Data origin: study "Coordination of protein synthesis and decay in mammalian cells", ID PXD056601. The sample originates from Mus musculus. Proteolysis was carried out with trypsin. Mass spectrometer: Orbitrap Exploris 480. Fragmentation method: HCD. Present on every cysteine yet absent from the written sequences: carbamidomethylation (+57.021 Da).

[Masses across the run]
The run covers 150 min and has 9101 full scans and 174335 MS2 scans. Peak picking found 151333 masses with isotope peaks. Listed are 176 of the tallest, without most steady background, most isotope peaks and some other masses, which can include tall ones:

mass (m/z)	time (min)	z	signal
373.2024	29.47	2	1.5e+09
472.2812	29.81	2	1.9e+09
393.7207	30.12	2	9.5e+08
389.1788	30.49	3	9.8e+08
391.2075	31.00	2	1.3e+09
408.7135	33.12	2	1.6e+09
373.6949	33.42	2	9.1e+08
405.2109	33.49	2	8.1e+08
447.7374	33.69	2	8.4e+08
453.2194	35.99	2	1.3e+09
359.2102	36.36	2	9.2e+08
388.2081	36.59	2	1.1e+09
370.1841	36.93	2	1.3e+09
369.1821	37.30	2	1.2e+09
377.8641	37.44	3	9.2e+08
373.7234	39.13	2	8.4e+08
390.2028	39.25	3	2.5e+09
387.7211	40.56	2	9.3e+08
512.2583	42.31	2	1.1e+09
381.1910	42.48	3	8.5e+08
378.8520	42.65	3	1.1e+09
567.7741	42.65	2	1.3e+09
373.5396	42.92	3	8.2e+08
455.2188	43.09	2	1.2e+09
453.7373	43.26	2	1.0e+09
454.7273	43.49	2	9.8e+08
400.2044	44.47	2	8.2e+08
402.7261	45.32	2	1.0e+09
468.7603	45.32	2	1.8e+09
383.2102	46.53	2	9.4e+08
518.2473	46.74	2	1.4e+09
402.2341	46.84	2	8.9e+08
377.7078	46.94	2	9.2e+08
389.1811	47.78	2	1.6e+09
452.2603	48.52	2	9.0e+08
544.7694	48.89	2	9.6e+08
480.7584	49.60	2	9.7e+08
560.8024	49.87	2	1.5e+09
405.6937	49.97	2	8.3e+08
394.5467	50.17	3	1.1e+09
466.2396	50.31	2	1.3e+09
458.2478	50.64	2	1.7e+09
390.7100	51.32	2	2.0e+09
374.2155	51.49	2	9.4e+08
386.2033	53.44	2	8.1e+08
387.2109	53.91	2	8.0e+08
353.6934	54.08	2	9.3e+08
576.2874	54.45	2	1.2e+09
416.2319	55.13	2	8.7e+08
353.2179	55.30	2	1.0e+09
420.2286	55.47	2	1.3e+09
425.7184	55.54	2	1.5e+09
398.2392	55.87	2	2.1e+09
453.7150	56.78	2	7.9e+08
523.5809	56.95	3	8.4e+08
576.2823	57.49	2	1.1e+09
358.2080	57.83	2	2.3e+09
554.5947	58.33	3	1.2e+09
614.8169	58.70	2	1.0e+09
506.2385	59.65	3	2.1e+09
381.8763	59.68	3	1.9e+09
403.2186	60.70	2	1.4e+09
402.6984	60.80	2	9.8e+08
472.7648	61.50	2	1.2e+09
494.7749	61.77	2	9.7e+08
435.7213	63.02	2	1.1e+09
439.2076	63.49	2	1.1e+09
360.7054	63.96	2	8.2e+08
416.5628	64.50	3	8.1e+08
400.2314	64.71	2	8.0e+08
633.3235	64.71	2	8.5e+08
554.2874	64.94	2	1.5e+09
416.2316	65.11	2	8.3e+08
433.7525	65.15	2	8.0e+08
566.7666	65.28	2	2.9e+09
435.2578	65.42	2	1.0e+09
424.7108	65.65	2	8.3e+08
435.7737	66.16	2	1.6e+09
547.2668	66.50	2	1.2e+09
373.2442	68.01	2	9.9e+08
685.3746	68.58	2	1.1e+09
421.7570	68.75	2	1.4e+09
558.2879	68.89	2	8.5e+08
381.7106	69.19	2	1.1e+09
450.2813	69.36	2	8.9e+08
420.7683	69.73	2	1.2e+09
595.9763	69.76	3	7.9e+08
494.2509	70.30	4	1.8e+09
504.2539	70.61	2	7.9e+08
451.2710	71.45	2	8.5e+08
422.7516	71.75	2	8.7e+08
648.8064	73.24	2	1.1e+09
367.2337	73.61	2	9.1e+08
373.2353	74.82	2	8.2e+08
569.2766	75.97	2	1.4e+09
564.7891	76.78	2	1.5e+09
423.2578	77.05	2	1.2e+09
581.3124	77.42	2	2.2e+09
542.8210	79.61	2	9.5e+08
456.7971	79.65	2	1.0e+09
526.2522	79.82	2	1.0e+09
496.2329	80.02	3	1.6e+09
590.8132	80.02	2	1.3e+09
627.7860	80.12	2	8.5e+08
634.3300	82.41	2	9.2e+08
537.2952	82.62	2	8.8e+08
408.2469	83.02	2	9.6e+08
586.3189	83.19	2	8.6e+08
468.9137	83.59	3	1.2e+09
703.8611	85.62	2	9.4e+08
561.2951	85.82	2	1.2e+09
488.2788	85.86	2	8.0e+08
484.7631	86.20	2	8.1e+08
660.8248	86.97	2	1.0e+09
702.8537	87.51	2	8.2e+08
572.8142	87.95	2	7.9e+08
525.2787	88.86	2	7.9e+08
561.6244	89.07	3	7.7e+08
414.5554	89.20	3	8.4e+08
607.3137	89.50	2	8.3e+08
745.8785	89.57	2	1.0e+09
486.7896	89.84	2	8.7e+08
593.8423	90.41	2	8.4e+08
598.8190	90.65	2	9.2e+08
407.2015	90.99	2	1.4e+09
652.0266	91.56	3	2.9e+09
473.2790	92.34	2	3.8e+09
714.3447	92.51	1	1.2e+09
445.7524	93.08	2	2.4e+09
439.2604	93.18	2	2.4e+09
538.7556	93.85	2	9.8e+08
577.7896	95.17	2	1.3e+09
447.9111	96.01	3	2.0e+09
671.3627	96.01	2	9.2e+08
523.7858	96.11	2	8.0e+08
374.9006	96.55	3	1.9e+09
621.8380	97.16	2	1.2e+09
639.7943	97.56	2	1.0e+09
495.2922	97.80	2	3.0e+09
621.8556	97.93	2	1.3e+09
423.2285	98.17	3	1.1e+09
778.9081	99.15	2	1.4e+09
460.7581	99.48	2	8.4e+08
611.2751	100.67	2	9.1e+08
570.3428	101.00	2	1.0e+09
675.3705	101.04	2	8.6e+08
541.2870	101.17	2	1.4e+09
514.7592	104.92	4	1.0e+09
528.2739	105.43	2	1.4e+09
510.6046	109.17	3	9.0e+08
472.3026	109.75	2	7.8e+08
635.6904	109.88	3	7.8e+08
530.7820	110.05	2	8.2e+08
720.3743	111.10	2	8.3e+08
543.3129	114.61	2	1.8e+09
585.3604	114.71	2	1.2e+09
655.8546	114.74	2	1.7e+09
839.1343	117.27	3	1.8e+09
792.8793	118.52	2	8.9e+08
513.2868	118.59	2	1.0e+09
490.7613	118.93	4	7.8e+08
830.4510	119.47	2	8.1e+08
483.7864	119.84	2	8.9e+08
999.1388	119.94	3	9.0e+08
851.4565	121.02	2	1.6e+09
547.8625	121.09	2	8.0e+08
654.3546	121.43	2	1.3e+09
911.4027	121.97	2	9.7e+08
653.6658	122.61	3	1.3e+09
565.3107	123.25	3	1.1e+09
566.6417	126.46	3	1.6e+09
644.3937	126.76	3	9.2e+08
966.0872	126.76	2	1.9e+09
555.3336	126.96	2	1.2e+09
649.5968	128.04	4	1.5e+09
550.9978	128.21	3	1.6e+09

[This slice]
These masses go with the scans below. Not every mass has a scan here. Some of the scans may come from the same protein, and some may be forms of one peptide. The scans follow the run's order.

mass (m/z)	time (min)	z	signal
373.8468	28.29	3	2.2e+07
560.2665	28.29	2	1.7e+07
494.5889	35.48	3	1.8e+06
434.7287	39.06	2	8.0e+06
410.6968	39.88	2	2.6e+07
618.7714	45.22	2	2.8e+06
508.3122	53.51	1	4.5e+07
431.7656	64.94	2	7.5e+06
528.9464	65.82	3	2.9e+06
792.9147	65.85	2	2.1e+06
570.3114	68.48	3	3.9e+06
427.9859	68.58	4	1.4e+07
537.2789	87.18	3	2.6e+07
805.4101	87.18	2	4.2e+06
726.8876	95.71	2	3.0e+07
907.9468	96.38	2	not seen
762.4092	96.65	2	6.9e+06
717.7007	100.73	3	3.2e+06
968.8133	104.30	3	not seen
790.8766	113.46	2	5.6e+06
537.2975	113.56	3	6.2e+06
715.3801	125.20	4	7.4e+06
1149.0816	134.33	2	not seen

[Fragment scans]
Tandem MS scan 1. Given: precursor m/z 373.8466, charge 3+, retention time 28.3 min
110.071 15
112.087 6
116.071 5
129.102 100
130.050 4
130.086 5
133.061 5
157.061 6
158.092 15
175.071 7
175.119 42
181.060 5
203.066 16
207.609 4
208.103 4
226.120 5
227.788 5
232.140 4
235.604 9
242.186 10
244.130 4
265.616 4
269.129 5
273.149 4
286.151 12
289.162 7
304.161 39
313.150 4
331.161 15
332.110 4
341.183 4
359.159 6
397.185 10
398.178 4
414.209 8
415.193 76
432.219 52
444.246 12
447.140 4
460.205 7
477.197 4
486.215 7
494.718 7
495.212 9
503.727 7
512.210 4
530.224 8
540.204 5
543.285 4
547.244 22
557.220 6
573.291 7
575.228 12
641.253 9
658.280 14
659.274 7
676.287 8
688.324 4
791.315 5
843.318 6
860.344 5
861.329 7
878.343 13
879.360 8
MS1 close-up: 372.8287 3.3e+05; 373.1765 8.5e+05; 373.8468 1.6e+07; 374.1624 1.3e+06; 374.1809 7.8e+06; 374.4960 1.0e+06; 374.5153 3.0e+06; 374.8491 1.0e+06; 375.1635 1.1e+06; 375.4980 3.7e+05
Annotated peaks: 175.119 (y1 +R), 304.161 (y2 +E), 432.219 (y3 +Q), 547.244 (y4 +D), 676.287 (y5 +E), 791.315 (y6 +D), 878.343 (y7 +S), 503.727 (y8 2+ +K), 242.186 (b2 +LK), 444.246 (b4 +SD), 573.291 (b5 +E), 688.324 (b6 +D), 158.092 (y1-NH3), 286.151 (y2-H2O), 414.209 (y3-H2O), 415.193 (y3-NH3), 207.609 (y3-H2O 2+), 208.103 (y3-NH3 2+), 530.224 (y4-NH3), 265.616 (y4-NH3 2+), 658.280 (y5-H2O), 860.344 (y7-H2O), 861.329 (y7-NH3), 494.718 (y8-H2O 2+), 495.212 (y8-NH3 2+), 175.071 (int SD-CO), 203.066 (int SD), 313.150 (int KSD-H2O), 331.161 (int KSD), 332.110 (int SDE), 460.205 (int KSDE), 112.087 (imm R-NH3)
Assignment: LKSDEDQER
Posterior probability: 99%

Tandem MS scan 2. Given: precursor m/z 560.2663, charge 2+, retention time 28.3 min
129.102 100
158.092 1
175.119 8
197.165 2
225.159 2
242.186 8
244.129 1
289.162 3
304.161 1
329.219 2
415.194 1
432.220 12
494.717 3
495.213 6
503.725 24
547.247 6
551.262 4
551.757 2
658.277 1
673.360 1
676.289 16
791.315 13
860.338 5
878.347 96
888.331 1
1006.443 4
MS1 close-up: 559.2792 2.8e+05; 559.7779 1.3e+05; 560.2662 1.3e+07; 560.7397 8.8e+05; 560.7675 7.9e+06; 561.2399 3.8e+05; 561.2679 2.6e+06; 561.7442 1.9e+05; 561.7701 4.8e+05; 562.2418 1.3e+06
Same neutral mass as scan 1, at another charge and at about the same time. Recurring here: scan 1's y1, y2, y3, y4, y5, y6, y7 and y8 2+.
Annotated peaks: 175.119 (y1 +R), 304.161 (y2 +E), 432.220 (y3 +Q), 547.247 (y4 +D), 676.289 (y5 +E), 791.315 (y6 +D), 878.347 (y7 +S), 1006.443 (y8 +K), 503.725 (y8 2+), 242.186 (b2 +LK), 329.219 (b3 +S), 158.092 (y1-NH3), 415.194 (y3-NH3), 658.277 (y5-H2O), 860.338 (y7-H2O), 494.717 (y8-H2O 2+), 495.213 (y8-NH3 2+), 225.159 (b2-NH3), 551.262 (parent-H2O 2+), 551.757 (parent-NH3 2+)
Assignment: LKSDEDQER
Posterior probability: 99%

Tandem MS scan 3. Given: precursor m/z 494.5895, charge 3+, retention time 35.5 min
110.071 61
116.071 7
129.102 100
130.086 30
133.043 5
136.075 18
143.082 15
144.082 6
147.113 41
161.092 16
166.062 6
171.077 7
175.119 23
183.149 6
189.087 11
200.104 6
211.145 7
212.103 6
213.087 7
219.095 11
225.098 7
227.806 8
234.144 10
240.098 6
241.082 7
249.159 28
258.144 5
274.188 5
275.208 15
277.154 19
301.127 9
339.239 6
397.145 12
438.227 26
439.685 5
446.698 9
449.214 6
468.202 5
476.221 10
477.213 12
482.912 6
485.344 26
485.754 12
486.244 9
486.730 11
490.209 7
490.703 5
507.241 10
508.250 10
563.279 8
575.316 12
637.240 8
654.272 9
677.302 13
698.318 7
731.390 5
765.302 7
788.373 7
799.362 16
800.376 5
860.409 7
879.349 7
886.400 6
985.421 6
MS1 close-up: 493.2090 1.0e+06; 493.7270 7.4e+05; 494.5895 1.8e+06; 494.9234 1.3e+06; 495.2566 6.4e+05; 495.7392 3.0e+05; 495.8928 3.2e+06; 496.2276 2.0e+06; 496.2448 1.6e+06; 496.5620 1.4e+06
Annotated peaks: 147.113 (y1 +K), 275.208 (y2 +K), 485.344 (y4 +PL), 654.272 (b5), 129.102 (y1-H2O), 130.086 (y1-NH3), 485.754 (y8-H2O 2+), 486.244 (y8-NH3 2+), 240.098 (b2-H2O), 241.082 (b2-NH3), 476.221 (b4-H2O), 477.213 (b4-NH3), 637.240 (b5-NH3), 765.302 (b6-NH3), 879.349 (b7-NH3), 439.685 (b7-H2O 2+), 490.209 (b8-H2O 2+), 490.703 (b8-NH3 2+), 339.239 (int PLK), 110.071 (imm H), 133.043 (imm C(cam))
Assignment: QEVHCQNTPLKK
Posterior probability: 90%

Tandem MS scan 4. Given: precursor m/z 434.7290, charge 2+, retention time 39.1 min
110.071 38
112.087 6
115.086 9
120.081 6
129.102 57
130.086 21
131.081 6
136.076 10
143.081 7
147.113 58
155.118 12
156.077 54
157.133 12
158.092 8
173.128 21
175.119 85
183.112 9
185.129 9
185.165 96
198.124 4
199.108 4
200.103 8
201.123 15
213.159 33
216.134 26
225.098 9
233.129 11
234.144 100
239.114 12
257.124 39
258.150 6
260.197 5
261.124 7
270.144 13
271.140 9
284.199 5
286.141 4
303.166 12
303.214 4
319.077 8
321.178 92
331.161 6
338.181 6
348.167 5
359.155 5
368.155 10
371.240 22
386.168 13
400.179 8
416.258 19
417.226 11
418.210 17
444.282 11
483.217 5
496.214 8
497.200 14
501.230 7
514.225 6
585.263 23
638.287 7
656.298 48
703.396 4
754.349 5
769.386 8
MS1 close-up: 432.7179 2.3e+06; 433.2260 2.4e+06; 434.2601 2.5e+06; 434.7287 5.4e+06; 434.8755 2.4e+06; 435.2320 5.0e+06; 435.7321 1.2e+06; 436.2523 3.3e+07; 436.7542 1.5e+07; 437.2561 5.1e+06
Annotated peaks: 156.077 (y1 +H), 257.124 (y2 +T), 386.168 (y3 +E), 514.225 (y4 +Q), 585.263 (y5 +A), 656.298 (y6 +A), 769.386 (y7 +L), 213.159 (b2 +VL), 284.199 (b3 +A), 239.114 (y2-H2O), 368.155 (y3-H2O), 496.214 (y4-H2O), 497.200 (y4-NH3), 638.287 (y6-H2O), 185.165 (a2), 271.140 (int AAQ), 359.155 (int QET), 400.179 (int AAQE), 110.071 (imm H)
Assignment: VLAAQETH
Posterior probability: 99%

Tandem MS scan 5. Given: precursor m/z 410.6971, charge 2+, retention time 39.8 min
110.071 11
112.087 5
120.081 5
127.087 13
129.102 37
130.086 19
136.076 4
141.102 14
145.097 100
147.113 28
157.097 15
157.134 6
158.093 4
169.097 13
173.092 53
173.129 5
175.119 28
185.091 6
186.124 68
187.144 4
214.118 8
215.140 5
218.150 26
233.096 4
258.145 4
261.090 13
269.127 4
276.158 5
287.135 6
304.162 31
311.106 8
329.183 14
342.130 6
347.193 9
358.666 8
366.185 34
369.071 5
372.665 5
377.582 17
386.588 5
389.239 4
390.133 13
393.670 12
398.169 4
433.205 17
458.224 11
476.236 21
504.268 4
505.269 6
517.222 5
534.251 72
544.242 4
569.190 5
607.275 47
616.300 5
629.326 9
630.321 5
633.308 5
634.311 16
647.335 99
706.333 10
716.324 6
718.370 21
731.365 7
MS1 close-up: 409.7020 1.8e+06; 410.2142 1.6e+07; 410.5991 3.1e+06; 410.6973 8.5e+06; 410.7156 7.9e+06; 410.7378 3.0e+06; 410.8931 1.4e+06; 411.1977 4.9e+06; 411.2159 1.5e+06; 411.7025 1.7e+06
Annotated peaks: 147.113 (y1 +K), 218.150 (y2 +A), 347.193 (y3 +E), 476.236 (y4 +E), 607.275 (y5 +M), 214.118 (b2 +NV), 129.102 (y1-H2O), 130.086 (y1-NH3), 329.183 (y3-H2O), 458.224 (y4-H2O), 186.124 (a2), 390.133 (int MEE)
Assignment: NVMEEAK
Posterior probability: 99%
Probable co-eluting peptide: TALTEER, charge 2, m/z 410.21; its peaks: 173.092 (b2), 175.119 (y1), 304.162 (y2), 433.205 (y3), 534.251 (y4), 647.335 (y5), 718.370 (y6)

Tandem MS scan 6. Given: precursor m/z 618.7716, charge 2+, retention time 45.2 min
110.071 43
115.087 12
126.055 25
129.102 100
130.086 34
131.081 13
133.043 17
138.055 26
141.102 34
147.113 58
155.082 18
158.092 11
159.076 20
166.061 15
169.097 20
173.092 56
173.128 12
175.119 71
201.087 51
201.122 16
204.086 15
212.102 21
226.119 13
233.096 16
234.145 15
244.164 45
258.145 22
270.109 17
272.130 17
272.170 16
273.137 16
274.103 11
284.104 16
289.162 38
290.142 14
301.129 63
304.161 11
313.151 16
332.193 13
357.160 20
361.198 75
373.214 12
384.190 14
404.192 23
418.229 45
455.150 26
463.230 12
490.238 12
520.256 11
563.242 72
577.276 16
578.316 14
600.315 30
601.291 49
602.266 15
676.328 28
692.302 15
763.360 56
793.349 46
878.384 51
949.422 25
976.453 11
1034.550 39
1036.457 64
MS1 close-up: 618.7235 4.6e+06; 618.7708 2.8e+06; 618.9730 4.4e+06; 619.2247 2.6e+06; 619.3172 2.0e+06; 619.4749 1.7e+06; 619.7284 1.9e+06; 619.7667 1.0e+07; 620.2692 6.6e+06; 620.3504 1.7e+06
Annotated peaks: 175.119 (y1 +R), 563.242 (y5), 676.328 (y6 +L), 763.360 (y7 +S), 878.384 (y8 +D), 949.422 (y9 +A), 1036.457 (y10 +S), 201.087 (b2 +AE), 158.092 (y1-NH3), 270.109 (b3-H2O), 173.092 (a2), 258.145 (int SLG), 274.103 (int SAD)
Assignment: AESADSLGSEDR
Posterior probability: 99%

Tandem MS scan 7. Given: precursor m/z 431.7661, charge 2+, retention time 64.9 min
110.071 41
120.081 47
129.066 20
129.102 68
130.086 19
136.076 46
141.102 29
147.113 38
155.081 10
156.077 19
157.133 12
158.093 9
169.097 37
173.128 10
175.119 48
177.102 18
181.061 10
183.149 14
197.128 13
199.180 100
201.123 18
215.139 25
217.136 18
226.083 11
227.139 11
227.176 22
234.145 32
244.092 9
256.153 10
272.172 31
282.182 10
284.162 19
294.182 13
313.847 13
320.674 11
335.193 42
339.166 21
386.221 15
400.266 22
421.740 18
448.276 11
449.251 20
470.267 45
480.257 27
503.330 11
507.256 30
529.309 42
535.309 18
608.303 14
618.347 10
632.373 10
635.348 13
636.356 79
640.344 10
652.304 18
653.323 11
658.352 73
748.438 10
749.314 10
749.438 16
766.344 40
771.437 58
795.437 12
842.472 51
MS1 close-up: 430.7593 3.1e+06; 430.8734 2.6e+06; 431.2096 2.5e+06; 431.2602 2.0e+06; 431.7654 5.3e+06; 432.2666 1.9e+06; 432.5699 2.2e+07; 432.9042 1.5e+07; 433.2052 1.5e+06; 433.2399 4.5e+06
Annotated peaks: 147.113 (y1 +K), 234.145 (y2 +S), 335.193 (y3 +T), 448.276 (y4 +I), 535.309 (y5 +S), 636.356 (y6 +T), 749.438 (y7 +L), 227.176 (b2 +LL), 129.102 (y1-H2O), 130.086 (y1-NH3), 618.347 (y6-H2O), 199.180 (a2)
Assignment: LLTSITSK
Posterior probability: 99%

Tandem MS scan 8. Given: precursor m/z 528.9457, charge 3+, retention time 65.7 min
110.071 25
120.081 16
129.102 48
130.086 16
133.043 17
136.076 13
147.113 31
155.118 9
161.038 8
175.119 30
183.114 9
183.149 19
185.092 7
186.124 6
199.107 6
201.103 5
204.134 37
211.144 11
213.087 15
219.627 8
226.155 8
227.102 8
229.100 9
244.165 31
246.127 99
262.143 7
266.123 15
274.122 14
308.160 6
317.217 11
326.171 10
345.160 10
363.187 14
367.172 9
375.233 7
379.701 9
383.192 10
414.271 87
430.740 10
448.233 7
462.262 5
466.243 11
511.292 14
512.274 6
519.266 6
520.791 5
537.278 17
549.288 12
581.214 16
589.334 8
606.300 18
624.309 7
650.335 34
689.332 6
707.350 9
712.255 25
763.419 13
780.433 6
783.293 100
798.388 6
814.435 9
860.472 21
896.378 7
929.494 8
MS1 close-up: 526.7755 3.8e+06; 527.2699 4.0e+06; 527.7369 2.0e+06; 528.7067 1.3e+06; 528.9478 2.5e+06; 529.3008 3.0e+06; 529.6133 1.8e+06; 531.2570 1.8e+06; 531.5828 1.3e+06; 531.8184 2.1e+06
Annotated peaks: 147.113 (y1 +K), 262.143 (y2 +D), 363.187 (y3 +T), 549.288 (y5 +SV), 650.335 (y6 +T), 763.419 (y7 +L), 860.472 (y8 +P), 430.740 (y8 2+), 266.123 (b2 +HQ), 367.172 (b3 +T), 466.243 (b4 +V), 537.278 (b5 +A), 624.309 (b6 +S), 129.102 (y1-H2O), 130.086 (y1-NH3), 448.233 (b4-H2O), 519.266 (b5-H2O), 606.300 (b6-H2O), 707.350 (b7-H2O), 110.071 (imm H)
Assignment: HQTVASTPLTSVTDK
Posterior probability: 99%
Probable co-eluting peptide: CIAMCMDR, charge 2, m/z 528.71; its peaks: 175.119 (y1), 274.122 (b2), 345.160 (b3), 581.214 (y4), 712.255 (y5), 783.293 (y6), 896.378 (y7)

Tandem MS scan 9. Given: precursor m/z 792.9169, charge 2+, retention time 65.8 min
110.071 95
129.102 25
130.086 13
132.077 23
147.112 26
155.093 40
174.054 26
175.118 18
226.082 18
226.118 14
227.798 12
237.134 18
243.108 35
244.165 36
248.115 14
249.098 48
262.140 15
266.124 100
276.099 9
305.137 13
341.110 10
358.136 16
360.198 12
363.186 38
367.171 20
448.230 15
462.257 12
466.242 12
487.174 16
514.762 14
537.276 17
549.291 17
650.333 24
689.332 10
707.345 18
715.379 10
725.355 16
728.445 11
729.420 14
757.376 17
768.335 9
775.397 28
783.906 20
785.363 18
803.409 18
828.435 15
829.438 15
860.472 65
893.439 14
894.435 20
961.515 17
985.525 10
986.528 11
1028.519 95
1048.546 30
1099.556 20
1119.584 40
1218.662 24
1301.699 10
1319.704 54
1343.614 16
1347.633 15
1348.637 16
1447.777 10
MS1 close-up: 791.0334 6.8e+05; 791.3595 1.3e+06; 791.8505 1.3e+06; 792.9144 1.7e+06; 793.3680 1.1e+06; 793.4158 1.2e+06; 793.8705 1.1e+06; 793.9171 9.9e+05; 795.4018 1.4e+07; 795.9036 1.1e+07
The same neutral mass as scan 8, at another charge and at about the same time. Shared peaks include that scan's b4, b5, y1, y2, y3, y5, y6 and y8.
Annotated peaks: 147.112 (y1 +K), 262.140 (y2 +D), 363.186 (y3 +T), 462.257 (y4 +V), 549.291 (y5 +S), 650.333 (y6 +T), 860.472 (y8 +PL), 961.515 (y9 +T), 1048.546 (y10 +S), 1119.584 (y11 +A), 1218.662 (y12 +V), 1319.704 (y13 +T), 1447.777 (y14 +Q), 266.124 (b2 +HQ), 367.171 (b3 +T), 466.242 (b4 +V), 537.276 (b5 +A), 725.355 (b7 +ST), 129.102 (y1-H2O), 130.086 (y1-NH3), 1301.699 (y13-H2O), 715.379 (y14-H2O 2+), 248.115 (b2-H2O), 249.098 (b2-NH3), 448.230 (b4-H2O), 707.345 (b7-H2O), 783.906 (parent-H2O 2+), 110.071 (imm H)
Assignment: HQTVASTPLTSVTDK
Posterior probability: 99%
Probable co-eluting peptide: NQDEAPQSGMNGLPK, charge 2, m/z 793.37; its peaks: 243.108 (b2), 244.165 (y2), 358.136 (b3), 487.174 (b4), 803.409 (y8), 1028.519 (y10), 1099.556 (y11), 1343.614 (y13)

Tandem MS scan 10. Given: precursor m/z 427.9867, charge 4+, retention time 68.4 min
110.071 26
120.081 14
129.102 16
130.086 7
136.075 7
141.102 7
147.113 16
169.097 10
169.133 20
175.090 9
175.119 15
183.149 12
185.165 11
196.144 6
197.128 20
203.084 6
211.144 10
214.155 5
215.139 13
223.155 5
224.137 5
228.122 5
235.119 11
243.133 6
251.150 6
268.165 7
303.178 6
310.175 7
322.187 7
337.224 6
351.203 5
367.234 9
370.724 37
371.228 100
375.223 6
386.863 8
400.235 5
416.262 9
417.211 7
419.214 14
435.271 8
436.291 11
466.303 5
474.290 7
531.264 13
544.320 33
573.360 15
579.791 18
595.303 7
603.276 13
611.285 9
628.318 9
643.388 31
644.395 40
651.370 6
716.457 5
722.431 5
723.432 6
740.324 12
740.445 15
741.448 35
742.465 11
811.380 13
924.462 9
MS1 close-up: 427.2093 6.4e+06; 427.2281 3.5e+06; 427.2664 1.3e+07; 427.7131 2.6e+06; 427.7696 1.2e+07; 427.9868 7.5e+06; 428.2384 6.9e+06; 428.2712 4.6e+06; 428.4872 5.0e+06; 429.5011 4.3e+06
Annotated peaks: 175.119 (y1 +R), 303.178 (y3 +GA), 811.380 (y8), 924.462 (y9 +L), 531.264 (y10 2+ +H), 579.791 (y11 2+ +P), 386.863 (y11 3+), 628.318 (y12 2+ +P), 419.214 (y12 3+), 224.137 (b2-H2O), 337.224 (b3-H2O), 436.291 (b4-H2O), 214.155 (a2), 322.187 (int HLA), 110.071 (imm H)
Assignment: QLIVPPHLAHGENGAR
Posterior probability: 99%

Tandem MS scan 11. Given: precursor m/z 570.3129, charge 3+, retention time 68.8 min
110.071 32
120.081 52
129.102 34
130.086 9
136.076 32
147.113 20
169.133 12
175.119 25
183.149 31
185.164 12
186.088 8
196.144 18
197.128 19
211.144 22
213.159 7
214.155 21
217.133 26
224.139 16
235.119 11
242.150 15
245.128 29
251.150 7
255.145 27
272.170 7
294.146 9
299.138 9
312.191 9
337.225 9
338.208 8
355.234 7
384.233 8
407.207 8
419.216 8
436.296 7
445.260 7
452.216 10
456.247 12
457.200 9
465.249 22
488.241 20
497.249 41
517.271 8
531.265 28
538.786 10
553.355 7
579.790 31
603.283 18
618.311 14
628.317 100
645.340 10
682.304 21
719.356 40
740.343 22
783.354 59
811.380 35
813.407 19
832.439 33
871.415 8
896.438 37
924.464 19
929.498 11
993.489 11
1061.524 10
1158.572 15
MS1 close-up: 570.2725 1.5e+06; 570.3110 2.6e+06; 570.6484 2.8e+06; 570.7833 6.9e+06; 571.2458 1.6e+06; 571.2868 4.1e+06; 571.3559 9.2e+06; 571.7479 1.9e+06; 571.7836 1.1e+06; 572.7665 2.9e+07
The same neutral mass as scan 10, in a different charge state and at about the same time. Recurring here: scan 10's y1, y8, y9, y10 2+, y11 2+ and y12 2+.
Annotated peaks: 175.119 (y1 +R), 603.283 (y6), 740.343 (y7 +H), 811.380 (y8 +A), 924.464 (y9 +L), 1061.524 (y10 +H), 531.265 (y10 2+), 1158.572 (y11 +P), 579.790 (y11 2+), 628.317 (y12 2+ +P), 242.150 (b2 +QL), 355.234 (b3 +I), 224.139 (b2-H2O), 337.225 (b3-H2O), 338.208 (b3-NH3), 436.296 (b4-H2O), 384.233 (b7-H2O 2+), 214.155 (a2), 110.071 (imm H)
Assignment: QLIVPPHLAHGENGAR
Posterior probability: 99%

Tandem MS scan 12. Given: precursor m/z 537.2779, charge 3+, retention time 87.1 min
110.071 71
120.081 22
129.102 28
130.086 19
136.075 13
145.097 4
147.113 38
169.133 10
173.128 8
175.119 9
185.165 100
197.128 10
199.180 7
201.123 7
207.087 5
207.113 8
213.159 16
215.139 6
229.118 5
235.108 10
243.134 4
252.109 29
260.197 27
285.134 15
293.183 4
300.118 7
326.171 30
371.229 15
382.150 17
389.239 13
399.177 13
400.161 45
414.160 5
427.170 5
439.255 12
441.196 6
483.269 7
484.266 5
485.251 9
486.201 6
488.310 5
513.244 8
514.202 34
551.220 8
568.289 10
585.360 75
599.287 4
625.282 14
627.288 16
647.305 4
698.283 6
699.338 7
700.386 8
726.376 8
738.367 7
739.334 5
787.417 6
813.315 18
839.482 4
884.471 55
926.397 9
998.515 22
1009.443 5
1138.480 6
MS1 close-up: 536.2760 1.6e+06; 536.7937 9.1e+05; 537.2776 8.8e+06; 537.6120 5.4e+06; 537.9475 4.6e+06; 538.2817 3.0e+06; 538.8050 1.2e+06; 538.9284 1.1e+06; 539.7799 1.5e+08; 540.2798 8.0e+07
Annotated peaks: 147.113 (y1 +K), 260.197 (y2 +I), 389.239 (y3 +E), 488.310 (y4 +V), 585.360 (y5 +P), 293.183 (y5 2+), 700.386 (y6 +D), 787.417 (y7 +S), 884.471 (y8 +P), 998.515 (y9 +N), 568.289 (y10 2+ +H), 699.338 (y12 2+ +DF), 213.159 (b2 +VI), 129.102 (y1-H2O), 130.086 (y1-NH3), 371.229 (y3-H2O), 185.165 (a2), 169.133 (int PV-CO), 197.128 (int PV), 201.123 (int ID-CO), 215.139 (int EI-CO), 229.118 (int ID), 243.134 (int EI), 252.109 (int HN), 285.134 (int FH), 300.118 (int PSD), 326.171 (int PVE), 399.177 (int FHN), 400.161 (int DFH), 414.160 (int NPSD), 439.255 (int PVEI), 441.196 (int DPVE), 513.244 (int IDFH), 514.202 (int DFHN), 625.282 (int PSDPVE), 110.071 (imm H), 120.081 (imm F)
Assignment: VIDFHNPSDPVEIK
Posterior probability: 99%

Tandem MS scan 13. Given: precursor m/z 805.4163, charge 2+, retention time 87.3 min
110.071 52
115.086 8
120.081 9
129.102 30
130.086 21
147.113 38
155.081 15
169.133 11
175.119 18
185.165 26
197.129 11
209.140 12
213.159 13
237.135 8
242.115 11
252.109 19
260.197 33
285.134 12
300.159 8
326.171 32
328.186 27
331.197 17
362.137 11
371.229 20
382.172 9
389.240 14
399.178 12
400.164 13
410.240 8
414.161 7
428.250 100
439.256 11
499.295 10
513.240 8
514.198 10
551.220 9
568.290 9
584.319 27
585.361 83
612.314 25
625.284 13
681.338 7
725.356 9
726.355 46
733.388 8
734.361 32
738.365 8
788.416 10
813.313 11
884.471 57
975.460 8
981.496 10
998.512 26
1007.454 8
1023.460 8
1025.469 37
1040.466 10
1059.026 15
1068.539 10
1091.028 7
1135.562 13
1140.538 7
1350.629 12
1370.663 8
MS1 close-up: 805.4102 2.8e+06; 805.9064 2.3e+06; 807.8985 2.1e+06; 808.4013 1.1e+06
The same neutral mass as scan 12, at another charge and at about the same time. Shared peaks include that scan's b2, y1, y2, y3, y5, y8, y9 and y10 2+.
Annotated peaks: 147.113 (y1 +K), 260.197 (y2 +I), 389.240 (y3 +E), 585.361 (y5 +PV), 884.471 (y8 +PSD), 998.512 (y9 +N), 568.290 (y10 2+ +H), 213.159 (b2 +VI), 328.186 (b3 +D), 612.314 (b5 +FH), 726.355 (b6 +N), 1025.469 (b9 +PSD), 513.240 (b9 2+), 1350.629 (b12 +PVE), 129.102 (y1-H2O), 130.086 (y1-NH3), 371.229 (y3-H2O), 981.496 (y9-NH3), 1007.454 (b9-H2O), 185.165 (a2), 584.319 (a5), 169.133 (int PV-CO), 197.129 (int PV), 252.109 (int HN), 285.134 (int FH), 326.171 (int PVE), 399.178 (int FHN), 400.164 (int DFH), 414.161 (int NPSD), 439.256 (int PVEI), 625.284 (int PSDPVE), 110.071 (imm H), 120.081 (imm F)
Assignment: VIDFHNPSDPVEIK
Posterior probability: 99%

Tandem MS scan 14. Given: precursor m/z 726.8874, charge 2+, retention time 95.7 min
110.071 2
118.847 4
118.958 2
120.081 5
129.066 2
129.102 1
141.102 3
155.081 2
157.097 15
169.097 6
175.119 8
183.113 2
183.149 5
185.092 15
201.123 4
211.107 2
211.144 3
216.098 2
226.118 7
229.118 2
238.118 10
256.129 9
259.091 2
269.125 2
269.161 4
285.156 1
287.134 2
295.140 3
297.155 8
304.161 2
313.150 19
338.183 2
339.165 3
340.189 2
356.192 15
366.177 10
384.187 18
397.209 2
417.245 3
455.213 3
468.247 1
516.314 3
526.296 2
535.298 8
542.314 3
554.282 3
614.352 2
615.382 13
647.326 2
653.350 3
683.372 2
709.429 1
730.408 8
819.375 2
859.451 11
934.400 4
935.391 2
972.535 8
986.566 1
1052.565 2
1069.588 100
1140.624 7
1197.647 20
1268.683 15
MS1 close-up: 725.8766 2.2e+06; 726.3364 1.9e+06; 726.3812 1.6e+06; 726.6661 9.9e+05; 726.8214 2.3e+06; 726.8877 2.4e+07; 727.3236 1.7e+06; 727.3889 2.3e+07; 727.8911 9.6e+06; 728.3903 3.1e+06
Annotated peaks: 175.119 (y1 +R), 304.161 (y2 +E), 417.245 (y3 +I), 516.314 (y4 +V), 615.382 (y5 +V), 730.408 (y6 +D), 859.451 (y7 +E), 972.535 (y8 +L), 1069.588 (y9 +P), 535.298 (y9 2+), 1140.624 (y10 +A), 1197.647 (y11 +G), 1268.683 (y12 +A), 683.372 (y13 2+ +P), 185.092 (b2 +SP), 256.129 (b3 +A), 313.150 (b4 +G), 384.187 (b5 +A), 287.134 (y2-NH3), 1052.565 (y9-NH3), 526.296 (y9-H2O 2+), 238.118 (b3-H2O), 295.140 (b4-H2O), 366.177 (b5-H2O), 157.097 (a2), 285.156 (a4), 356.192 (a5), 129.066 (int AG), 141.102 (int PA-CO), 169.097 (int PA), 183.149 (int PL-CO), 211.144 (int PL), 226.118 (int PAG), 297.155 (int PAGA), 340.189 (int PLE), 455.213 (int PLED), 554.282 (int PLEDV), 653.350 (int PLEDVV)
Assignment: SPAGAPLEDVVIER
Posterior probability: 99%

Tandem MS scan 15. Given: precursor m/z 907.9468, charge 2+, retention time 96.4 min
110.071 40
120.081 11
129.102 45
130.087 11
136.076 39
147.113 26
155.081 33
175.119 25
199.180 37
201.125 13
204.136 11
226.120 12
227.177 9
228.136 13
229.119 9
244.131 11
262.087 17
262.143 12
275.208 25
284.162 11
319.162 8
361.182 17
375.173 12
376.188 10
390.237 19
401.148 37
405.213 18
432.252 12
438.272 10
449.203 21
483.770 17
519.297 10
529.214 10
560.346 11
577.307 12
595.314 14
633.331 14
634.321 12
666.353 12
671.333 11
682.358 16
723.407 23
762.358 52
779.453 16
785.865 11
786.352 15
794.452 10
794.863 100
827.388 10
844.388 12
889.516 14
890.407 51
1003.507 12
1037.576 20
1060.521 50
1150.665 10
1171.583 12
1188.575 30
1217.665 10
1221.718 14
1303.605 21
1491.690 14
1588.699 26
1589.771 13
Annotated peaks: 175.119 (y1 +R), 361.182 (y3 +GE), 762.358 (y7), 890.407 (y8 +Q), 1003.507 (y9 +L), 1060.521 (y10 +G), 1188.575 (y11 +Q), 1303.605 (y12 +D), 1491.690 (y14 +GM), 1588.699 (y15 +P), 794.863 (y15 2+), 227.177 (b2 +II), 785.865 (y15-H2O 2+), 786.352 (y15-NH3 2+), 199.180 (a2), 401.148 (int PGMD)
Assignment: IIPGMDQGLQGACIGER
Posterior probability: 99%

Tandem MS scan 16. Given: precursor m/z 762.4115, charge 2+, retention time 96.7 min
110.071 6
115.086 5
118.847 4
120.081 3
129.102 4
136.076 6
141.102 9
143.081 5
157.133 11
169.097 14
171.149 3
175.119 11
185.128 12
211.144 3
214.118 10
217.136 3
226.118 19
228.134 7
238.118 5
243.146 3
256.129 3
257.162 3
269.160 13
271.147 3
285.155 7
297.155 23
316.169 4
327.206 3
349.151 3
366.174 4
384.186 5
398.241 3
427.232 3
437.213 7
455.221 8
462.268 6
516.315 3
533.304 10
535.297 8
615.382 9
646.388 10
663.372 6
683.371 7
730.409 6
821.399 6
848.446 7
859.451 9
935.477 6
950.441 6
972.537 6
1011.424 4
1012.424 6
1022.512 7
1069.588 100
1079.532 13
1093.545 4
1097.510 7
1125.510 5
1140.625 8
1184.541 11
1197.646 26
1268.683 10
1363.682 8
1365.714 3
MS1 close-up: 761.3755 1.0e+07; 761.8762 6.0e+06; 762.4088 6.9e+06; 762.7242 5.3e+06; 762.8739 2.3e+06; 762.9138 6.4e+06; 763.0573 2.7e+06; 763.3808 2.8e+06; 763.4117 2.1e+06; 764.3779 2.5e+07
Against scan 14, the neutral mass is about 71.05 Da heavier. Shared peaks include scan 14's y7, y8, y9, y9 2+, y10, y11, y12 and y13 2+.
Annotated peaks: 175.119 (y1 +R), 516.315 (y4 +VIE), 615.382 (y5 +V), 730.409 (y6 +D), 859.451 (y7 +E), 972.537 (y8 +L), 1069.588 (y9 +P), 535.297 (y9 2+), 1140.625 (y10 +A), 1197.646 (y11 +G), 1268.683 (y12 +A), 683.371 (y13 2+ +P), 256.129 (b3 +ASP), 384.186 (b5 +AG), 455.221 (b6 +A), 238.118 (b3-H2O), 366.174 (b5-H2O), 437.213 (b6-H2O), 228.134 (a3), 427.232 (a6), 141.102 (int PA-CO), 169.097 (int PA), 211.144 (int PL), 226.118 (int PAG), 297.155 (int PAGA)
Assignment: ASPAGAPLEDVVIER
Posterior probability: 90%
Probable co-eluting peptide: LAMLQEHVGNLGSSSDLASTVR, charge 3, m/z 762.39; its peaks: 185.128 (b2), 316.169 (b3), 462.268 (y4), 533.304 (y5), 646.388 (y6), 848.446 (y8), 935.477 (y9), 1022.512 (y10), 1079.532 (y11), 1093.545 (b10), 1363.682 (y14)

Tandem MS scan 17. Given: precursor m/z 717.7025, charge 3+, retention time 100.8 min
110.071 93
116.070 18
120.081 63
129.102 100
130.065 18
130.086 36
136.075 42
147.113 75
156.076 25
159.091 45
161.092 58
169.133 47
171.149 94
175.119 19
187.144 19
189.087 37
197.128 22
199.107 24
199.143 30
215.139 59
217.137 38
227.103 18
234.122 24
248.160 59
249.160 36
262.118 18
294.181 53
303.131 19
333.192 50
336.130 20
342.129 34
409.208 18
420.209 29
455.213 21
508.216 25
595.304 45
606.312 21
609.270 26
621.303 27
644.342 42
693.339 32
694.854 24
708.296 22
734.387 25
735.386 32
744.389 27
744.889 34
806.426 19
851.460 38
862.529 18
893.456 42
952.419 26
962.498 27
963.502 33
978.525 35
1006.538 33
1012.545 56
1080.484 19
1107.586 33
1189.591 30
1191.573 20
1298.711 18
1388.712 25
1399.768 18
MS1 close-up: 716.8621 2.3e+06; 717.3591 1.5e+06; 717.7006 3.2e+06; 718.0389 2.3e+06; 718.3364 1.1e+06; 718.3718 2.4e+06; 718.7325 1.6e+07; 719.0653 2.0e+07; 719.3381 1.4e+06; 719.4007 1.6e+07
Annotated peaks: 147.113 (y1 +K), 248.160 (y2 +T), 420.209 (y4 +GD), 606.312 (y6 +SV), 693.339 (y7 +S), 806.426 (y8 +L), 893.456 (y9 +S), 1006.538 (y10 +L), 1107.586 (y11 +T), 1388.712 (y14 +GSH), 694.854 (y14 2+), 744.389 (y15 2+ +V), 851.460 (y17 2+ +TL), 189.087 (b2 +TS), 303.131 (b3 +N), 129.102 (y1-H2O), 130.086 (y1-NH3), 116.070 (y2-NH3 2+), 735.386 (y15-H2O 2+), 621.303 (b12-NH3 2+), 161.092 (a2), 110.071 (imm H), 120.081 (imm F), 744.889 (y15 2+ iso1)
Assignment: TSNFTLVGSHTLSLSSVGDTK
Posterior probability: 99%

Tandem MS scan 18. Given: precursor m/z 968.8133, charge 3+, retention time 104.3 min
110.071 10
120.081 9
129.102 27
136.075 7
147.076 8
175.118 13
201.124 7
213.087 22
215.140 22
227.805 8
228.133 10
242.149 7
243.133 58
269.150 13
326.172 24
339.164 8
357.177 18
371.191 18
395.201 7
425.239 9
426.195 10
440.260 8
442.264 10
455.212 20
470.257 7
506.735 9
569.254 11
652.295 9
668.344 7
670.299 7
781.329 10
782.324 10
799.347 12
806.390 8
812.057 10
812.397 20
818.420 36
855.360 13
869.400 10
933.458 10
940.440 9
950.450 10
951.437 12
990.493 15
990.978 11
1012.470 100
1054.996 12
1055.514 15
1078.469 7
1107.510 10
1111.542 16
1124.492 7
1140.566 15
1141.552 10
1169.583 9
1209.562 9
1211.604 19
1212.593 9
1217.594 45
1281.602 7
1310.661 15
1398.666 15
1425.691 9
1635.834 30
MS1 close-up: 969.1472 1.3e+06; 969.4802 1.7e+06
Annotated peaks: 175.118 (y1 +R), 440.260 (y4 +PAP), 668.344 (y6 +PM), 1012.470 (y9 +PCS), 506.735 (y9 2+), 1140.566 (y10 +K), 1211.604 (y11 +A), 1310.661 (y12 +V), 1425.691 (y13 +D), 1635.834 (y15 +PI), 818.420 (y15 2+), 933.458 (y17 2+ +TE), 990.493 (y18 2+ +N), 1054.996 (y19 2+ +E), 1111.542 (y20 2+ +L), 1217.594 (y22 2+ +PD), 1281.602 (y24 2+ +GA), 243.133 (b2 +IE), 470.257 (b5 +VGA), 326.172 (y6-NH3 2+), 215.140 (a2), 442.264 (a5), 213.087 (int PD), 228.133 (int VGA), 339.164 (int LEN-H2O), 357.177 (int LEN), 425.239 (int PIDV), 455.212 (int PDLE), 569.254 (int PDLEN), 670.299 (int PDLENT)
Assignment: IEVGAPDLENTEPIDVAKPCSPMPAPR at M+1
Posterior probability: 99%

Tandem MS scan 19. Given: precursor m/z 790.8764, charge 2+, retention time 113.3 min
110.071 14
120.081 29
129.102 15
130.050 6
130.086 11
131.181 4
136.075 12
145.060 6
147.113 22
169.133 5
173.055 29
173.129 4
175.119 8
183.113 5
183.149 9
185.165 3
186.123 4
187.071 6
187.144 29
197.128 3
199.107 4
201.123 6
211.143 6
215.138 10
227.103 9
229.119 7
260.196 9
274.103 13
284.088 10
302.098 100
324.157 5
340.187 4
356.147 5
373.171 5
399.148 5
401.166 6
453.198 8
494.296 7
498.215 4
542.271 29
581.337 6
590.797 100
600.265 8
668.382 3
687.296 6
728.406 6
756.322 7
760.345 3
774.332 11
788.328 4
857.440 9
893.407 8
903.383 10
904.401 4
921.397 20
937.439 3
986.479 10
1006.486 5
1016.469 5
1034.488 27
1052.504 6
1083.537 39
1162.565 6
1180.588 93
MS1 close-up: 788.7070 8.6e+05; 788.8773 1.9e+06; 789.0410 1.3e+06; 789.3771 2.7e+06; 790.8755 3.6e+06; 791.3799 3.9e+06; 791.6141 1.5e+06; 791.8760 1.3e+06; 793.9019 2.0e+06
Annotated peaks: 147.113 (y1 +K), 260.196 (y2 +I), 494.296 (y4 +SF), 857.440 (y7 +EFS), 986.479 (y8 +E), 1083.537 (y9 +P), 542.271 (y9 2+), 1180.588 (y10 +P), 590.797 (y10 2+), 173.055 (b2 +DG), 302.098 (b3 +E), 401.166 (b4 +V), 498.215 (b5 +P), 129.102 (y1-H2O), 130.086 (y1-NH3), 284.088 (b3-H2O), 145.060 (a2), 274.103 (a3), 373.171 (a4), 169.133 (int VP-CO), 187.071 (int GE), 197.128 (int VP), 199.107 (int PE-CO), 201.123 (int EV-CO), 227.103 (int PE), 229.119 (int EV), 324.157 (int PPE), 356.147 (int PEE), 453.198 (int PPEE), 600.265 (int PPEEF), 687.296 (int PPEEFS), 120.081 (imm F)
Assignment: DGEVPPEEFSSFIK
Posterior probability: 99%

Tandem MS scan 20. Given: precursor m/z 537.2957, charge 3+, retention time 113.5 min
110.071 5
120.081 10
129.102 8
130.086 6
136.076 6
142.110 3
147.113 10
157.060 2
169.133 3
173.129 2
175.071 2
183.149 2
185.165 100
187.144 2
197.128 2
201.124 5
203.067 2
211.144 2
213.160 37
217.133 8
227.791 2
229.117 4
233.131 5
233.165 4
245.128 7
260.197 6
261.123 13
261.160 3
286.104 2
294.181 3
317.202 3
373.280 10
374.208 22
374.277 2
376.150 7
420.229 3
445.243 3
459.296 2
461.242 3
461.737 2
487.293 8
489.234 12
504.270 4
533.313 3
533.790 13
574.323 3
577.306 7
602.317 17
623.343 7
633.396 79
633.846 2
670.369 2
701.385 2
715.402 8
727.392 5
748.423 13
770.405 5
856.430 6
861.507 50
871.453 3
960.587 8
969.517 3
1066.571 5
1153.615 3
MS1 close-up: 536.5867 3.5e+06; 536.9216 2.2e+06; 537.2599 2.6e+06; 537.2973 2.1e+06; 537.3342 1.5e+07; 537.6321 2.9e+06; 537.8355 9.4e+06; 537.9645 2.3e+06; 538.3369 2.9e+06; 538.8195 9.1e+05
Annotated peaks: 147.113 (y1 +K), 260.197 (y2 +L), 420.229 (y3 +C), 533.313 (y4 +I), 670.369 (y5 +H), 727.392 (y6 +G), 856.430 (y7 +E), 969.517 (y8 +L), 1066.571 (y9 +P), 533.790 (y9 2+), 1153.615 (y10 +S), 577.306 (y10 2+), 633.846 (y11 2+ +L), 197.128 (b2 +VP), 129.102 (y1-H2O), 130.086 (y1-NH3), 169.133 (a2), 110.071 (imm H), 120.081 (imm F)
Assignment: VPFLSPLEGHICLK
Posterior probability: 99%

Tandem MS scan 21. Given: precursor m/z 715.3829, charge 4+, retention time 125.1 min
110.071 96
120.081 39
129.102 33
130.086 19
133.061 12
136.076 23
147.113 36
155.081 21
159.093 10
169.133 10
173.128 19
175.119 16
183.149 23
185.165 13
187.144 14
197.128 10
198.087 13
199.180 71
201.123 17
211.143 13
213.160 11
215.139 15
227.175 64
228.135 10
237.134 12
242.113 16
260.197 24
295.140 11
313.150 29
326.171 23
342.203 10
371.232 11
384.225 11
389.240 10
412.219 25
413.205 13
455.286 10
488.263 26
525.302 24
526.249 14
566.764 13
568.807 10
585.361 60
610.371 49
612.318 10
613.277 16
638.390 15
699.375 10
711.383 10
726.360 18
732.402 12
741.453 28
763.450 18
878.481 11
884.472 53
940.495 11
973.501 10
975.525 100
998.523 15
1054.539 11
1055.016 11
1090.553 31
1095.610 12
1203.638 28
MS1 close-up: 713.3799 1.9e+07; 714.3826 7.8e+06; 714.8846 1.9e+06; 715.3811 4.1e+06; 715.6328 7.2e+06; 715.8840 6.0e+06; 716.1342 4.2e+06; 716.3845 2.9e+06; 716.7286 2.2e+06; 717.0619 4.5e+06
Compared with scan 13, this peptide measures about 1248.68 Da heavier. Shared peaks include scan 13's y1, y2, y3, y5, y8 and y9.
Annotated peaks: 147.113 (y1 +K), 260.197 (y2 +I), 389.240 (y3 +E), 585.361 (y5 +PV), 884.472 (y8 +PSD), 998.523 (y9 +N), 211.143 (b2 +IP), 525.302 (b6), 638.390 (b7 +L), 129.102 (y1-H2O), 130.086 (y1-NH3), 371.232 (y3-H2O), 183.149 (a2), 242.113 (int PGS), 313.150 (int PGSA), 326.171 (int PVE), 342.203 (int VEI), 412.219 (int PGSAV), 110.071 (imm H), 120.081 (imm F)
Assignment: IPGSAVLIFDVHVIDFHNPSDPVEIK
Posterior probability: 90%
Probable co-eluting peptide: LLLDPDFSLLQR, charge 2, m/z 715.41; its peaks: 175.119 (y1), 227.175 (b2), 455.286 (b4), 763.450 (y6), 975.525 (y8), 1090.553 (y9), 1203.638 (y10)

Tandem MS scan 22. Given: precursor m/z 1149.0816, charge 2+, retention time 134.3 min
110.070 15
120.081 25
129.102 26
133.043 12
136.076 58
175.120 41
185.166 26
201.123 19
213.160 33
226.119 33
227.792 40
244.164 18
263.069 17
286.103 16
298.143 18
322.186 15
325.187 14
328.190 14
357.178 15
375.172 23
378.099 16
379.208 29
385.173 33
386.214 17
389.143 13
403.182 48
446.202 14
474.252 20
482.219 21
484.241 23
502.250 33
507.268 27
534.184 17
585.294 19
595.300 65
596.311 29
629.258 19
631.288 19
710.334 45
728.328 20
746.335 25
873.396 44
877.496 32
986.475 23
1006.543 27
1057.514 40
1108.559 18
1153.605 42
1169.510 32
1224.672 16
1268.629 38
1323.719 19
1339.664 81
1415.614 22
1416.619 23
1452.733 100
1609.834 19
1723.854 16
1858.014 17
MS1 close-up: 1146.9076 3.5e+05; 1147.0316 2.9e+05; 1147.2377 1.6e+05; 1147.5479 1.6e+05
Annotated peaks: 175.120 (y1 +R), 322.186 (y2 +F), 379.208 (y3 +G), 507.268 (y4 +Q), 877.496 (y8), 1006.543 (y9 +E), 1153.605 (y10 +F), 1268.629 (y11 +D), 1339.664 (y12 +A), 1452.733 (y13 +L), 1723.854 (y16 +DGV), 213.160 (b2 +VL), 746.335 (b7), 728.328 (b7-H2O), 185.166 (a2), 328.190 (int LVD), 378.099 (int DM(+15.99)D), 120.081 (imm F)
Assignment: VLVDM(+15.99)DGVLADFESGLLQGFR
Posterior probability: 99%

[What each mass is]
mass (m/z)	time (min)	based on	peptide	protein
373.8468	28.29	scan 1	LKSDEDQER	Fkbp10
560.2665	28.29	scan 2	LKSDEDQER	Fkbp10
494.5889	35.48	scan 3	QEVHCQNTPLKK	Anln
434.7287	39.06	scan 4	VLAAQETH	Copb2
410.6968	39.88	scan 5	NVMEEAK	Copb2
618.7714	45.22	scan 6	AESADSLGSEDR	Anln
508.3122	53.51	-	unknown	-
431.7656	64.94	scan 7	LLTSITSK	Anln
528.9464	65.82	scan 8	HQTVASTPLTSVTDK	Anln
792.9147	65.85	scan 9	HQTVASTPLTSVTDK	Anln
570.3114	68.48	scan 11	QLIVPPHLAHGENGAR	Fkbp10
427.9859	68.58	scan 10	QLIVPPHLAHGENGAR	Fkbp10
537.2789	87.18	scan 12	VIDFHNPSDPVEIK	Fkbp10
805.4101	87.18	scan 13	VIDFHNPSDPVEIK	Fkbp10
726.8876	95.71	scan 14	SPAGAPLEDVVIER	Fkbp10
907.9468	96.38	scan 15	IIPGMDQGLQGACIGER	Fkbp10
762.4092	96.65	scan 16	ASPAGAPLEDVVIER	Fkbp10
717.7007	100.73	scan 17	TSNFTLVGSHTLSLSSVGDTK	Anln
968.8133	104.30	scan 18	IEVGAPDLENTEPIDVAKPCSPMPAPR at M+1	Anln
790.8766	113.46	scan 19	DGEVPPEEFSSFIK	Fkbp10
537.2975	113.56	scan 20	VPFLSPLEGHICLK	Anln
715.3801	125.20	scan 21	IPGSAVLIFDVHVIDFHNPSDPVEIK	Fkbp10
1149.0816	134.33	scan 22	VLVDM(+15.99)DGVLADFESGLLQGFR	Nt5c

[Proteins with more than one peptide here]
- Scans 1, 2, 10, 11, 12, 13, 14, 15, 16, 19 and 21: 8 peptides of Peptidyl-prolyl cis-trans isomerase FKBP10 (Fkbp10, Q61576). These scans cover residues 33-47, 321-337, 357-382, 452-467, 513-526 and 568-576 of its 581 residues.
- Scans 3, 6, 7, 8, 9, 17, 18 and 20: 7 peptides of Anillin (Anln, Q8K298). These scans cover residues 76-102, 460-486, 651-662, 907-914, 933-953 and 959-972 of its 1121 residues.
- Scans 4 and 5: 2 peptides of Coatomer subunit beta' (Copb2, O55029). These scans cover residues 495-502 and 834-840 of its 905 residues.